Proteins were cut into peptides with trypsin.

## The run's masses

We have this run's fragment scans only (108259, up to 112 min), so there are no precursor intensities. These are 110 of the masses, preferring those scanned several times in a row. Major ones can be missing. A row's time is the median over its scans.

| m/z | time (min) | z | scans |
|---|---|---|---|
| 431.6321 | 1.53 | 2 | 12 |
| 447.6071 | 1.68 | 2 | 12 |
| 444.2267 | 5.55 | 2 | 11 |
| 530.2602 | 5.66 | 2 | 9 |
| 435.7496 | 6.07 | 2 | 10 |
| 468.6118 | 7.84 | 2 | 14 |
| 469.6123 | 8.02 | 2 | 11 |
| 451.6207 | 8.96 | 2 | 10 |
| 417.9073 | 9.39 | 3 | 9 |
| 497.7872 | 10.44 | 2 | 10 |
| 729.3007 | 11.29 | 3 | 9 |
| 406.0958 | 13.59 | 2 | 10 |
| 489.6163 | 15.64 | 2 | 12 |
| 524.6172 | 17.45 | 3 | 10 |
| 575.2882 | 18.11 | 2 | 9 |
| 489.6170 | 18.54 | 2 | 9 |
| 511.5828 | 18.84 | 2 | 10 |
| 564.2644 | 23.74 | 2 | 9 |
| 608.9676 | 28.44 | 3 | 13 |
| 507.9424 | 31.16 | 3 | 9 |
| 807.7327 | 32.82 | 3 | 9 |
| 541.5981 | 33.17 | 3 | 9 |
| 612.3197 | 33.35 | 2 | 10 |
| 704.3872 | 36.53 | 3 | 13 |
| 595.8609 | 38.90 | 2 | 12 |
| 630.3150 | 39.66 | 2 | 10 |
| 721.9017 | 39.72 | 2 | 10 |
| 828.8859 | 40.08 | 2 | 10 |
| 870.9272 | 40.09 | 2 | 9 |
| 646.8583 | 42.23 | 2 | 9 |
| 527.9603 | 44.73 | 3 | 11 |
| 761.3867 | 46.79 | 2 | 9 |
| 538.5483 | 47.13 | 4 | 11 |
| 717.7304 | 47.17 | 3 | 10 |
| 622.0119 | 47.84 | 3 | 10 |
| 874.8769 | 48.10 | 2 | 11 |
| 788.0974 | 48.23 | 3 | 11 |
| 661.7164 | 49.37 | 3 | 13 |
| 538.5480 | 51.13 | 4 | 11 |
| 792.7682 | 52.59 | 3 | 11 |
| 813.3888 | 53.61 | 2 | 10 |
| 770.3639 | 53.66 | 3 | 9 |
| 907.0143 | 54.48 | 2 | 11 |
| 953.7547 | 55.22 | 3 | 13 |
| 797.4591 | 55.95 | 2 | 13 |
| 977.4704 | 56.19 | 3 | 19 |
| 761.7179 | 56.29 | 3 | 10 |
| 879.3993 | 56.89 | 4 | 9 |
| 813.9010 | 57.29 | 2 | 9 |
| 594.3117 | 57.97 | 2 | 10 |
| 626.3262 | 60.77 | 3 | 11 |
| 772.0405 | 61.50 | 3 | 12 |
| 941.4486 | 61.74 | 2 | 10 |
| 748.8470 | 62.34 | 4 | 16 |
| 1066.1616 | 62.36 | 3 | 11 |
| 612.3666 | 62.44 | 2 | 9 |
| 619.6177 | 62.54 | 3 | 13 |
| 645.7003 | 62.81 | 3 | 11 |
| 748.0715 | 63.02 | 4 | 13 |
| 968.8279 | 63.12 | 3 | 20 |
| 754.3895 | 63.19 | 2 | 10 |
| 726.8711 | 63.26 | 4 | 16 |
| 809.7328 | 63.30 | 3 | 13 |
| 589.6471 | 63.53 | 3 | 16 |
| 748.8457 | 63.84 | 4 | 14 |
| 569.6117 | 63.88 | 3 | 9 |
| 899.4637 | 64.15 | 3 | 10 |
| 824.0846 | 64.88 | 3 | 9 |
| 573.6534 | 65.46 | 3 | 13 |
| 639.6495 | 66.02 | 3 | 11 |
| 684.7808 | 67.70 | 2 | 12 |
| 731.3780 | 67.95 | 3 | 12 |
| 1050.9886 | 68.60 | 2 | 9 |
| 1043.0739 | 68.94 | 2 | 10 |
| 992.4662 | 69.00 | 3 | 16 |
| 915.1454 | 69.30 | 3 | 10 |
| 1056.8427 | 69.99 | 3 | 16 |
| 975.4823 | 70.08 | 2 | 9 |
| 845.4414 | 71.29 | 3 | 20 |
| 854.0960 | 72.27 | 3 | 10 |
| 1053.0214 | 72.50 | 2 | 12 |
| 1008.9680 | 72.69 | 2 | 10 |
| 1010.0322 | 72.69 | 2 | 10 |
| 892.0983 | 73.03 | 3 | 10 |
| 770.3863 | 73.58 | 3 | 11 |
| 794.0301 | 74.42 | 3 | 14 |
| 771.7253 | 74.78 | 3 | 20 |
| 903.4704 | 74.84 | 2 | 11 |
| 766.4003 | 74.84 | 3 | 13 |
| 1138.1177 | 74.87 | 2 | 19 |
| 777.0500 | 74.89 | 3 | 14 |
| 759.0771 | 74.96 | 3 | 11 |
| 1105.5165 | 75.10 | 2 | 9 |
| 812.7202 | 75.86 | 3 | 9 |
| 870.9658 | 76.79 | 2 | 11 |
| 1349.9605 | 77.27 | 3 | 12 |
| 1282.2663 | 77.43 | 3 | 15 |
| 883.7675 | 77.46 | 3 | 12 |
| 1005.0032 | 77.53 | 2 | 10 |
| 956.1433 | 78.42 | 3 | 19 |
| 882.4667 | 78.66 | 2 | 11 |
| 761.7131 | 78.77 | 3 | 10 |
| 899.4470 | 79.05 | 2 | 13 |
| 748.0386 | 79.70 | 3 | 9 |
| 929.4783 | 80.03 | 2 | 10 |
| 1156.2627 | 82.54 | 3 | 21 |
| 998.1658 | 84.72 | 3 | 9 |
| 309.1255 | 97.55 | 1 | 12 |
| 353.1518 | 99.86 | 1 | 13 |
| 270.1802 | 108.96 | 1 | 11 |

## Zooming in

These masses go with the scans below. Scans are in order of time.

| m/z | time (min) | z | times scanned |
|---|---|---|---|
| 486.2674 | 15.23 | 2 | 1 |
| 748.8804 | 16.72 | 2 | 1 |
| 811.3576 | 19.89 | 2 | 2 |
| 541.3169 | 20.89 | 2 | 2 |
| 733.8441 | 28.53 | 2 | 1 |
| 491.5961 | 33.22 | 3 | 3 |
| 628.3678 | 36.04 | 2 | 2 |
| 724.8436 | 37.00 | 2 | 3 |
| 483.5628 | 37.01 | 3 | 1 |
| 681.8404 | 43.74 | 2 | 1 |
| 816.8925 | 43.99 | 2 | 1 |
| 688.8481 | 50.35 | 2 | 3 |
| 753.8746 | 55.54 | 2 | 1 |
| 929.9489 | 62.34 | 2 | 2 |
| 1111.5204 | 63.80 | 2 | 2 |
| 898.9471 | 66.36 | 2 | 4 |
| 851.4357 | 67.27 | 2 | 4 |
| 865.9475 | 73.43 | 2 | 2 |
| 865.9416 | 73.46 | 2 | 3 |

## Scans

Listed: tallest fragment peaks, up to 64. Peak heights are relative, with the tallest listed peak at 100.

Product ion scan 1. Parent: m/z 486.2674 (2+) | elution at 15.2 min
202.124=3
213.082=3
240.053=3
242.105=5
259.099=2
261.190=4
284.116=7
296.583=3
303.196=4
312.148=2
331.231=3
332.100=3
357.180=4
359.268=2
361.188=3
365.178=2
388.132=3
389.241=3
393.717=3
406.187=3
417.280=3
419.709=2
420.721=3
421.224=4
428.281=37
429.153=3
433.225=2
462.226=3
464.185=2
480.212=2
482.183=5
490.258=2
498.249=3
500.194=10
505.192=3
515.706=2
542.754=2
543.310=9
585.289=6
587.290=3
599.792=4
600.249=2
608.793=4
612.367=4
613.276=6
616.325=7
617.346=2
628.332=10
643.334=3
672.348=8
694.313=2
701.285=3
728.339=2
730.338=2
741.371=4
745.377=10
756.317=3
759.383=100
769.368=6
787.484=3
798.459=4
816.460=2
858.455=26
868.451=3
ID: LVSEDPAIK (confidence 95%)
Ion assignments:
331.23 y3
420.72 y8-H2O 2+
428.28 y4
543.31 y5
672.35 y6
741.37 y7-H2O
759.38 y7
858.46 y8

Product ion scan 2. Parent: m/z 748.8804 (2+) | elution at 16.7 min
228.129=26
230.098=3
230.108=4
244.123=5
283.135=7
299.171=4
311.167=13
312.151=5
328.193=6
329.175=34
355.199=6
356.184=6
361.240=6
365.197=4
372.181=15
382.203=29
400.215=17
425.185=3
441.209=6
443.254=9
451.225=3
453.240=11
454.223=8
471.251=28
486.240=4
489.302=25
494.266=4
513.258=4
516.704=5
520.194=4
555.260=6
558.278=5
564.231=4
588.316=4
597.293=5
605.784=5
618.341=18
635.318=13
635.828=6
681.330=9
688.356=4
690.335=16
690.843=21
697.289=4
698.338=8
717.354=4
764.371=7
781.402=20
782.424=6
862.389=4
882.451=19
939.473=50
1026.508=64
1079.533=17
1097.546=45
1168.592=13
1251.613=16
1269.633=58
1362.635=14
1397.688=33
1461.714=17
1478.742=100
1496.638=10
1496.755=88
ID: VQTAASGTYEQTLK (confidence 99%)
Ion assignments:
228.13 b2
311.17 b3-H2O
312.15 b3-NH3
329.18 b3
361.24 y3
382.20 b4-H2O
400.22 b4
453.24 b5-H2O
454.22 b5-NH3
471.25 b5
489.30 y4
558.28 b6
597.29 b7-H2O
618.34 y5
635.32 y12 2+
690.34 y13-H2O 2+
690.84 y13-NH3 2+
698.34 b8-H2O
764.37 y6-NH3
781.40 y6
862.39 b9-NH3
882.45 y7
939.47 y8
1026.51 y9
1079.53 y10-H2O
1097.55 y10
1168.59 y11
1251.61 y12-H2O
1269.63 y12
1397.69 y13
1496.76 prec

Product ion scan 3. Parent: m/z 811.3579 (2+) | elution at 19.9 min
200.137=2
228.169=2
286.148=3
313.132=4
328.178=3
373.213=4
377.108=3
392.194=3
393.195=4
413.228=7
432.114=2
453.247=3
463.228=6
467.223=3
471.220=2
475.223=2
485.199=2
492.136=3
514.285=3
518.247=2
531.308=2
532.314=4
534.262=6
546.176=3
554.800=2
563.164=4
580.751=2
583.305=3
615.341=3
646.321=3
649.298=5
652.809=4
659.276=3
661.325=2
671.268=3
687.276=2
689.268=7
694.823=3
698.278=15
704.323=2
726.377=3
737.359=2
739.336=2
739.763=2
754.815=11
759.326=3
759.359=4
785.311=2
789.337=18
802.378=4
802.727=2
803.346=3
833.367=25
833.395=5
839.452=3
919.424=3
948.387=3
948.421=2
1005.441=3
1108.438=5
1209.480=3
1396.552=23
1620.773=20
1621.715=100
ID: no peptide assigned

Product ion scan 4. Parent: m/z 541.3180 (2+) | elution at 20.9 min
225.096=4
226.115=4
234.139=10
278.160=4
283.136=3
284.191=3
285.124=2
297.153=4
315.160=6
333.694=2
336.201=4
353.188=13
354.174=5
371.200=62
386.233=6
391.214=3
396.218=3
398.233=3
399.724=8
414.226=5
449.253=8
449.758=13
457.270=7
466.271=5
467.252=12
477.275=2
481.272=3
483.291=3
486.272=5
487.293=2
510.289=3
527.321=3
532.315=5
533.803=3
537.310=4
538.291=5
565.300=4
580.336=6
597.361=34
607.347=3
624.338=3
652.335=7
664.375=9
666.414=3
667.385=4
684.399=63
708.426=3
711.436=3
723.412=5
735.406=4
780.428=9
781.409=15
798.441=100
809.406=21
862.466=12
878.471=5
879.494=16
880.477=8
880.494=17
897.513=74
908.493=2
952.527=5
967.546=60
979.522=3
ID: LAVNSIIHSK (confidence 99%)
Ion assignments:
225.10 internal-HS
234.14 y2
284.19 b3
333.69 y6-H2O 2+
353.19 y3-H2O
354.17 y3-NH3
371.20 y3
391.21 y7-NH3 2+
398.23 b4
399.72 y7 2+
449.25 y8 2+
466.27 y4-H2O
467.25 b5-H2O
532.32 prec-H2O 2+
580.34 b6-H2O
597.36 y5
667.39 y6-NH3
684.40 y6
711.44 b7
780.43 y7-H2O
781.41 y7-NH3
798.44 y7
879.49 y8-H2O
880.49 y8-NH3
897.51 y8

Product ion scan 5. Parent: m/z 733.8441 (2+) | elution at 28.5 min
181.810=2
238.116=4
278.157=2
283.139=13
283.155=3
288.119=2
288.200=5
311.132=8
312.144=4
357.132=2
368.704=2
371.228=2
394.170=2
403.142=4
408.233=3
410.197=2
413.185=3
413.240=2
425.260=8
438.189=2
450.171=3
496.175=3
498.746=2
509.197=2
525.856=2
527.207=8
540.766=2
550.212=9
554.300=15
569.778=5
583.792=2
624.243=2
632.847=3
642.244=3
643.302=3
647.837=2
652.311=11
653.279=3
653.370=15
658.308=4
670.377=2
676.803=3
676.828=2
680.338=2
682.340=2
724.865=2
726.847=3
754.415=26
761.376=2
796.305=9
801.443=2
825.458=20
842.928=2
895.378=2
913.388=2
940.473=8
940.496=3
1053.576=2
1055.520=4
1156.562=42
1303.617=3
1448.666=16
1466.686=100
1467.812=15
ID: YFTDDATVEHIR (confidence 99%)
Ion assignments:
283.14 a2
288.12 internal-DAT
288.20 y2
311.13 b2
368.70 y6-H2O 2+
394.17 b3-H2O
403.14 internal-TDDA
408.23 y3-NH3
413.24 y7 2+
425.26 y3
509.20 b4-H2O
527.21 b4
554.30 y4
569.78 y10-H2O 2+
642.24 b5
643.30 y11-H2O 2+
652.31 y11 2+
653.37 y5
754.42 y6
796.31 b7-H2O
825.46 y7
895.38 b8-H2O
913.39 b8
940.50 y8
1055.52 y9
1156.56 y10
1303.62 y11
1466.69 prec

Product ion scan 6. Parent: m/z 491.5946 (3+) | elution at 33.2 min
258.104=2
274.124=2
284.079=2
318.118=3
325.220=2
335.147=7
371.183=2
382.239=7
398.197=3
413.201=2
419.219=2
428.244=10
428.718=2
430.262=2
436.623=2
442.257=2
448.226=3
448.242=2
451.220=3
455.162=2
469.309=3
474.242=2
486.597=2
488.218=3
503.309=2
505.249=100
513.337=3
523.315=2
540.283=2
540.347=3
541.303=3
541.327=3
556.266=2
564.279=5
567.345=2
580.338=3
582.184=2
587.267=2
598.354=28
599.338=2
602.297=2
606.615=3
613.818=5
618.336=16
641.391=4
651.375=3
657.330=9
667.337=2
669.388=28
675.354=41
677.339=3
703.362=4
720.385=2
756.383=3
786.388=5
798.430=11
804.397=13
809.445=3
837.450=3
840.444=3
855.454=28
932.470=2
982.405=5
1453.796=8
ID: KAVELGAEGIGLC[Carbamidomethyl]R (confidence 99%)
Ion assignments:
258.10 internal-GAE
318.12 y2-NH3
335.15 y2
419.22 b9-H2O 2+
428.24 b4
448.23 y3
488.22 y4-NH3
505.25 y4
513.34 a5
523.32 b5-H2O
541.33 b5
580.34 b6-H2O
598.35 b6
618.34 y5
641.39 a7
651.38 b7-H2O
669.39 b7
675.35 y6
786.39 y7-H2O
798.43 b8
804.40 y7
837.45 b9-H2O
855.45 b9
932.47 y9

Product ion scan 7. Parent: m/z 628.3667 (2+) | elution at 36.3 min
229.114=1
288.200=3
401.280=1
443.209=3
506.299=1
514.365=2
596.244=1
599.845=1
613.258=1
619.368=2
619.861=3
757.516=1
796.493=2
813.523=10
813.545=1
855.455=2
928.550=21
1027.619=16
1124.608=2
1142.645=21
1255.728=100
ID: IDVDGNKLILR (confidence 99%)
Ion assignments:
229.11 b2
288.20 y2
401.28 y3
443.21 b4
514.37 y4
619.37 prec-H2O 2+
619.86 prec-NH3 2+
796.49 y7-NH3
813.52 y7
855.46 b8
928.55 y8
1027.62 y9
1142.65 y10
1255.73 prec

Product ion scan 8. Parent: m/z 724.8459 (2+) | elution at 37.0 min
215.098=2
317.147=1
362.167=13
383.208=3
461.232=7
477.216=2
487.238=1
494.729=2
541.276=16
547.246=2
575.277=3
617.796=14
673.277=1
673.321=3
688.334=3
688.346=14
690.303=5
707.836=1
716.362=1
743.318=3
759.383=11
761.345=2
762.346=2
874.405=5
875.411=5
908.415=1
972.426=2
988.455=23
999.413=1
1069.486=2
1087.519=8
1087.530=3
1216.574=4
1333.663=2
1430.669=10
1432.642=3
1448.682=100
ID: DVFVNDAFGTAHR (confidence 99%)
Ion assignments:
215.10 b2
362.17 b3
383.21 y3
461.23 b4
494.73 y9 2+
541.28 y5
575.28 b5
617.80 y11 2+
673.28 b6-NH3
688.35 y6
690.30 b6
743.32 b7-H2O
759.38 y7
761.35 b7
874.41 y8
875.41 y8 isotope
908.42 b8
988.46 y9
1069.49 y10-H2O
1087.53 y10
1216.57 y11-H2O
1333.66 y12
1448.68 prec

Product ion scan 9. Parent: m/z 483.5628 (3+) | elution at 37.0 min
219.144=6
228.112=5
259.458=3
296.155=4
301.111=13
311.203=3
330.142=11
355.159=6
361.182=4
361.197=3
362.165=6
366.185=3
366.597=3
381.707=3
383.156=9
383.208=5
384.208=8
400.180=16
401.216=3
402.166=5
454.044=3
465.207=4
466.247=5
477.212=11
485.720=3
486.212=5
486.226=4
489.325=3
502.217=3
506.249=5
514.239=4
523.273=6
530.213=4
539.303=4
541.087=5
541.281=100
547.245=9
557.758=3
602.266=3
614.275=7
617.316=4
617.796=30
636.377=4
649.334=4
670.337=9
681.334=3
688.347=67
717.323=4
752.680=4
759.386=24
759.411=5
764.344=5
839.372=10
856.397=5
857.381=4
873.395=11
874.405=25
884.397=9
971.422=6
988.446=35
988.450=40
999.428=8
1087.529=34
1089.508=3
Same neutral mass as scan 8, at another charge and at about the same time. Recurring here: that scan's y3, y5, y6, y7, y8, y9, y10 and y11 2+.
ID: DVFVNDAFGTAHR (confidence 99%)
Ion assignments:
301.11 internal-NDA
361.18 internal-FVN
362.17 b3
366.19 y3-NH3
383.21 y3
400.18 internal-VNDA
466.25 y4-H2O
485.72 y9-H2O 2+
486.23 y9-NH3 2+
523.27 y5-H2O
541.28 y5
617.80 y11 2+
670.34 y6-H2O
688.35 y6
759.39 y7
856.40 y8-H2O
857.38 y8-NH3
874.41 y8
971.42 y9-NH3
988.45 y9
1087.53 y10

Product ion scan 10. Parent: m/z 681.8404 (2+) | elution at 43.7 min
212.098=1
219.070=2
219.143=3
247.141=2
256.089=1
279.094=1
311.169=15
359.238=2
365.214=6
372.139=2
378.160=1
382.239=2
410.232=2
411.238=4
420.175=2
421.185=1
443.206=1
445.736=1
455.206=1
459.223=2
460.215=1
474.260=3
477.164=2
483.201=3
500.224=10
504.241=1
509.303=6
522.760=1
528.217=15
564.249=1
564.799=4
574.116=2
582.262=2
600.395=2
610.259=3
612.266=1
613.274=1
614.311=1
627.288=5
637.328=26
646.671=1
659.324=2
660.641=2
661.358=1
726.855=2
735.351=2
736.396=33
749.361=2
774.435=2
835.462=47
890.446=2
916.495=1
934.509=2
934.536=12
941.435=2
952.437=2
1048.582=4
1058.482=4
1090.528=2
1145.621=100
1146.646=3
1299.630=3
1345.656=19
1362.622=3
ID: GC[Carbamidomethyl]PNVVVYDLAR (confidence 99%)
Ion assignments:
279.09 internal-YD
311.17 internal-PNV
359.24 y3
474.26 y4
500.22 a5
509.30 internal-PNVVV
528.22 b5
564.80 y10-NH3 2+
610.26 b6-NH3
627.29 b6
637.33 y5
736.40 y6
835.46 y7
934.54 y8
1048.58 y9
1145.62 y10

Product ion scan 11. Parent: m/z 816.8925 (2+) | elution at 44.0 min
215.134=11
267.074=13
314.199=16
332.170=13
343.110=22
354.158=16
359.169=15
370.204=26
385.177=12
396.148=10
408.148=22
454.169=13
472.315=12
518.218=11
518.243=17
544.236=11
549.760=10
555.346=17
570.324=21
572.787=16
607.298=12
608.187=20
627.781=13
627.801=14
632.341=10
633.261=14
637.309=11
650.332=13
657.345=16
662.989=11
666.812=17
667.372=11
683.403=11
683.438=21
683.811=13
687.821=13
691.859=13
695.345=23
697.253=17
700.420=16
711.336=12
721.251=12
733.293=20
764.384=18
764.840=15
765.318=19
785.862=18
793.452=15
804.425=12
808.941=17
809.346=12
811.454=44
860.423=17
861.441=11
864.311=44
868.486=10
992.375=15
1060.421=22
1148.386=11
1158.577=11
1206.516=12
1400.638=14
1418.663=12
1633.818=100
ID: SLIIQQQGC[Carbamidomethyl]SSSEPV (confidence 99%)
Ion assignments:
518.24 y5
555.35 b5
683.40 b6
765.32 y7
793.45 b7-H2O
811.45 b7
868.49 b8
1060.42 y10-H2O
1206.52 y11
1400.64 b13-H2O
1418.66 b13

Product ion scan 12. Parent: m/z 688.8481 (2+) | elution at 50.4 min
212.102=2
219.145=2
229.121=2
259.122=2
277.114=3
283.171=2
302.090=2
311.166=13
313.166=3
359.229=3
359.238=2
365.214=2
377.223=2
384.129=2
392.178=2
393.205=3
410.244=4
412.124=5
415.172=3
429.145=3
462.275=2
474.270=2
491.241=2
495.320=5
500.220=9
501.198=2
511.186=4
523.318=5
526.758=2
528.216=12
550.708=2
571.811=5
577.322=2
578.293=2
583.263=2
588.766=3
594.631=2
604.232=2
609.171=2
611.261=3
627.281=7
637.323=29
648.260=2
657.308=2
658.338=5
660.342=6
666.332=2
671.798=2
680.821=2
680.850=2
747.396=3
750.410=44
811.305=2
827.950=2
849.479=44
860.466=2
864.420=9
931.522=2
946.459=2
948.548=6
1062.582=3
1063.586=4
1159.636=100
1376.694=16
ID: unidentified

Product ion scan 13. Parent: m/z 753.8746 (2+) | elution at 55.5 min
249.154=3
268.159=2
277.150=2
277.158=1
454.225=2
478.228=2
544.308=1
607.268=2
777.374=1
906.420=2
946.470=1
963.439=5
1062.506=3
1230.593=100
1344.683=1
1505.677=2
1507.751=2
ID: YIPAVGEGIEEAMK (confidence 99%)
Ion assignments:
249.15 a2
277.15 b2
454.23 internal-PAVGE
478.23 y4
544.31 b5
607.27 y5
777.37 y7
906.42 y8
963.44 y9
1062.51 y10
1230.59 y12

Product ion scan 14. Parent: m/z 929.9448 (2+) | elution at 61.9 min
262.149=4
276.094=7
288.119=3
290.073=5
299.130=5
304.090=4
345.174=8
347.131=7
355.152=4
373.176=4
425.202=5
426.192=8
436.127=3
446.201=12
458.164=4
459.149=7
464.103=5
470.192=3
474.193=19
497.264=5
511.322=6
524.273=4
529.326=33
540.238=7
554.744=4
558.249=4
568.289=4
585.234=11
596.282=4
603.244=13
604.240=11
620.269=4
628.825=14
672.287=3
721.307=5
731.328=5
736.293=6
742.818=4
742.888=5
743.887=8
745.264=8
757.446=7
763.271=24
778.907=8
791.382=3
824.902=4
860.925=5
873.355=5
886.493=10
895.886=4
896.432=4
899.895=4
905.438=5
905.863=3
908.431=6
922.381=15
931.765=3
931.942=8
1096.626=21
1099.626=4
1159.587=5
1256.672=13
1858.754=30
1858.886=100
ID: GDMAVEC[Carbamidomethyl]PLEEVPLATK (confidence 99%)
Ion assignments:
304.09 b3
474.19 b5
511.32 y5-H2O
529.33 y5
585.23 b6-H2O
603.24 b6
628.83 y11 2+
742.89 y13 2+
745.26 b7-H2O
757.45 y7
763.27 b7
886.49 y8
1096.63 y10
1256.67 y11
1858.89 prec

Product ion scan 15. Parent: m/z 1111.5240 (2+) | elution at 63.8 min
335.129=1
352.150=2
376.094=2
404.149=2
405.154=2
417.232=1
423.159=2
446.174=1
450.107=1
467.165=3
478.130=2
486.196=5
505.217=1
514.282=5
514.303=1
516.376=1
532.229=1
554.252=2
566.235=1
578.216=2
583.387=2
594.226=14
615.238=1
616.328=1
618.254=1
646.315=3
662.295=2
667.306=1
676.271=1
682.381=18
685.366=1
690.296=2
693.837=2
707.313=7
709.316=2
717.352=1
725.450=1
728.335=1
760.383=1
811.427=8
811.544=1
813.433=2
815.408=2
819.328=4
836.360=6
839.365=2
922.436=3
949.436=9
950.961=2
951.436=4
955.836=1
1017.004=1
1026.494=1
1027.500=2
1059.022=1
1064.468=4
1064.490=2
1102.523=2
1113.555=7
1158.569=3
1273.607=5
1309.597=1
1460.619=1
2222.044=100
ID: GNYC[Carbamidomethyl]VIEIDPSYEPAPIER (confidence 99%)
Ion assignments:
335.13 b3
478.13 b4-NH3
514.30 y4
566.24 a5
594.23 b5
682.38 y6
690.30 b6-NH3
693.84 y12 2+
707.31 b6
811.43 y7
819.33 b7-NH3
836.36 b7
949.44 b8
1017.00 y17-H2O 2+
1064.47 b9
1102.52 prec-H2O 2+
1158.57 y10
1273.61 y11

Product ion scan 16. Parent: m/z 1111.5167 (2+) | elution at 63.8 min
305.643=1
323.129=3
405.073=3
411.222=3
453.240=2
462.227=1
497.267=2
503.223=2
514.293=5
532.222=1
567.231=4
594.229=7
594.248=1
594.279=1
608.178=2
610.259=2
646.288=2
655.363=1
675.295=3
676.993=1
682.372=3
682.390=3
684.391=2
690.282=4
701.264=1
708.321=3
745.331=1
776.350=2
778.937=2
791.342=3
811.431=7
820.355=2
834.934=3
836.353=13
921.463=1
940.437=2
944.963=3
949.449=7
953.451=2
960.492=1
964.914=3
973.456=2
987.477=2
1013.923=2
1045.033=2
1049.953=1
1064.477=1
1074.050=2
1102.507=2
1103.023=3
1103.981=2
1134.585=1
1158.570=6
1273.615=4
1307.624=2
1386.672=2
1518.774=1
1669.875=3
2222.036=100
Same precursor as scan 15 and at about the same time. Shared peaks include that scan's b7, b8, b9, y4, y6, y7, y10 and y11.
ID: GNYC[Carbamidomethyl]VIEIDPSYEPAPIER (confidence 90%)
Ion assignments:
411.22 internal-APIE
497.27 y4-NH3
514.29 y4
594.23 b5
682.39 y6
690.28 b6-NH3
811.43 y7
836.35 b7
949.45 b8
1064.48 b9
1102.51 prec-H2O 2+
1103.02 prec-NH3 2+
1158.57 y10
1273.62 y11
1386.67 y12
2222.04 prec

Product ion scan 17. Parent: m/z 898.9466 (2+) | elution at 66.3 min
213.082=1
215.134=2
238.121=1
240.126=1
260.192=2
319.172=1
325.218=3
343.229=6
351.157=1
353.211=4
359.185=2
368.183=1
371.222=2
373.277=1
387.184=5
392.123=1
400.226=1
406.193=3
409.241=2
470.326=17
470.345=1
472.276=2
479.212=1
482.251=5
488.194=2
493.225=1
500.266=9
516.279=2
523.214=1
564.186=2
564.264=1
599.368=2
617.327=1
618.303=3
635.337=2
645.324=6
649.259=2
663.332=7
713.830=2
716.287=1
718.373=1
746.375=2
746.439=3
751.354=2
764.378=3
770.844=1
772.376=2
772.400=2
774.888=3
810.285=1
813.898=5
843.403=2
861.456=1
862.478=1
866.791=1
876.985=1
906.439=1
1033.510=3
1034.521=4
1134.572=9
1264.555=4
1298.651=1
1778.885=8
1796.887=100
ID: LGSIEYTGDDFEPLIK (confidence 99%)
Ion assignments:
260.19 y2
343.23 a4
353.21 b4-H2O
371.22 b4
373.28 y3
387.18 internal-GSIE
406.19 internal-IEY
470.33 y4
482.25 b5-H2O
493.23 internal-SIEY
500.27 b5
599.37 y5
635.34 a6
645.32 b6-H2O
663.33 b6
713.83 y12 2+
746.38 b7-H2O
746.44 y6
764.38 b7
813.90 y14 2+
861.46 y7
1033.51 y9
1134.57 y10
1796.89 prec

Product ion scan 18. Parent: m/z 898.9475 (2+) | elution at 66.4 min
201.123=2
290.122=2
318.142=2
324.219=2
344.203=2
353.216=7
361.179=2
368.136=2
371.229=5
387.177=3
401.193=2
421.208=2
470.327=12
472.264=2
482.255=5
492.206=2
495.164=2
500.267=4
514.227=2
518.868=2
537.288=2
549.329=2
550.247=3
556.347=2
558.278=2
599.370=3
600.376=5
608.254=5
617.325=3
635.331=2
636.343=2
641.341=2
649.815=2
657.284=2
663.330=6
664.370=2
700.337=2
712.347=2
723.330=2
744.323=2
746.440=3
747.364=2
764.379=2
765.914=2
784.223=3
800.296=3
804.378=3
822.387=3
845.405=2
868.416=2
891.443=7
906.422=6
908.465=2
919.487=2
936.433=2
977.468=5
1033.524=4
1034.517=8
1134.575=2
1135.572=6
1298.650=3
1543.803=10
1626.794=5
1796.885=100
The same precursor as scan 17 and at about the same time. Shared peaks include that scan's b5, b6, b7, y4, y5, y6, y9 and y10.
ID: LGSIEYTGDDFEPLIK (confidence 99%)
Ion assignments:
353.22 b4-H2O
371.23 b4
470.33 y4
482.26 b5-H2O
500.27 b5
599.37 y5
663.33 b6
746.44 y6
764.38 b7
936.43 b9
1033.52 y9
1134.58 y10
1626.79 y14
1796.89 prec

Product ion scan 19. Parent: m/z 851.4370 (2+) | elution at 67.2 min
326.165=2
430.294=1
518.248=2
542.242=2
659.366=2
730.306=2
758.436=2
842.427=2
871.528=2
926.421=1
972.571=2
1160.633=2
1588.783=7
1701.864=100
ID: LPDSEGMTLVNDIVAK (confidence 99%)
Ion assignments:
326.17 b3
430.29 y4
542.24 b5
659.37 y6
730.31 b7
758.44 y7
842.43 prec-H2O 2+
871.53 y8
926.42 b9-H2O
972.57 y9
1160.63 y11
1588.78 y15
1701.86 prec

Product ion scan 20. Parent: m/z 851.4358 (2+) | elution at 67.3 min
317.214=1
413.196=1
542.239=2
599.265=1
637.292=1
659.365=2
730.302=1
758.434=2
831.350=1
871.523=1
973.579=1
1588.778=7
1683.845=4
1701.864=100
Same precursor as scan 19 and at about the same time. The peaks in common include that scan's b5, b7, y6, y7, y8 and y15.
ID: LPDSEGMTLVNDIVAK (confidence 99%)
Ion assignments:
317.21 y3
413.20 b4
542.24 b5
599.27 b6
659.37 y6
730.30 b7
758.43 y7
831.35 b8
871.52 y8
1588.78 y15
1701.86 prec

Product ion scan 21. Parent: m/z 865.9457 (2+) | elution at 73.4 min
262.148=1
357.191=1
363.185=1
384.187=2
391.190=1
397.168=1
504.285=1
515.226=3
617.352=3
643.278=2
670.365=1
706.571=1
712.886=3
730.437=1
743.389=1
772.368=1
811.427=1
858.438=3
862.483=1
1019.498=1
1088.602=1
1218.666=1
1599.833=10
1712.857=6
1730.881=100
ID: MPGQTGANLMILLESR (confidence 99%)
Ion assignments:
262.15 y2
391.19 y3
515.23 b5
617.35 y5
643.28 b7
730.44 y6
743.39 y14-NH3 2+
1088.60 y9
1599.83 y15
1730.88 prec

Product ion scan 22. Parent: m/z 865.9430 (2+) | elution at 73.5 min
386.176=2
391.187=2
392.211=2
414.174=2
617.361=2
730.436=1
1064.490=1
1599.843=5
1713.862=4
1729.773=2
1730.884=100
The same precursor as scan 21 and at about the same time. The peaks in common include that scan's y3, y5, y6 and y15.
ID: MPGQTGANLMILLESR (confidence 90%)
Ion assignments:
391.19 y3
414.17 b4
617.36 y5
730.44 y6
1599.84 y15

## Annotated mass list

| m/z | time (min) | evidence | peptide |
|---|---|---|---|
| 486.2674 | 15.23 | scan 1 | LVSEDPAIK |
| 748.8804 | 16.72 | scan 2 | VQTAASGTYEQTLK |
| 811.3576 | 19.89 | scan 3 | unassigned |
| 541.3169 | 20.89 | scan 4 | LAVNSIIHSK |
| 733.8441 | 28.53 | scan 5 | YFTDDATVEHIR |
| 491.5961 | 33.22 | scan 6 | KAVELGAEGIGLC[Carbamidomethyl]R |
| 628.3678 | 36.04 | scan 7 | IDVDGNKLILR |
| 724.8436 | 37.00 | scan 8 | DVFVNDAFGTAHR |
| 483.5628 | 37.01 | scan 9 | DVFVNDAFGTAHR |
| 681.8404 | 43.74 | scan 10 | GC[Carbamidomethyl]PNVVVYDLAR |
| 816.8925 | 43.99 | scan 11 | SLIIQQQGC[Carbamidomethyl]SSSEPV |
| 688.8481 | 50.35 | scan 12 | unassigned |
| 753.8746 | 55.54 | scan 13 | YIPAVGEGIEEAMK |
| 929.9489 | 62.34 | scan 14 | GDMAVEC[Carbamidomethyl]PLEEVPLATK |
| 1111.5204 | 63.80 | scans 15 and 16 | GNYC[Carbamidomethyl]VIEIDPSYEPAPIER |
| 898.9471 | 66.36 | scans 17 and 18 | LGSIEYTGDDFEPLIK |
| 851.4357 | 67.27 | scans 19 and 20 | LPDSEGMTLVNDIVAK |
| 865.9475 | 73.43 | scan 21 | MPGQTGANLMILLESR |
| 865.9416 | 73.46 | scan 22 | MPGQTGANLMILLESR |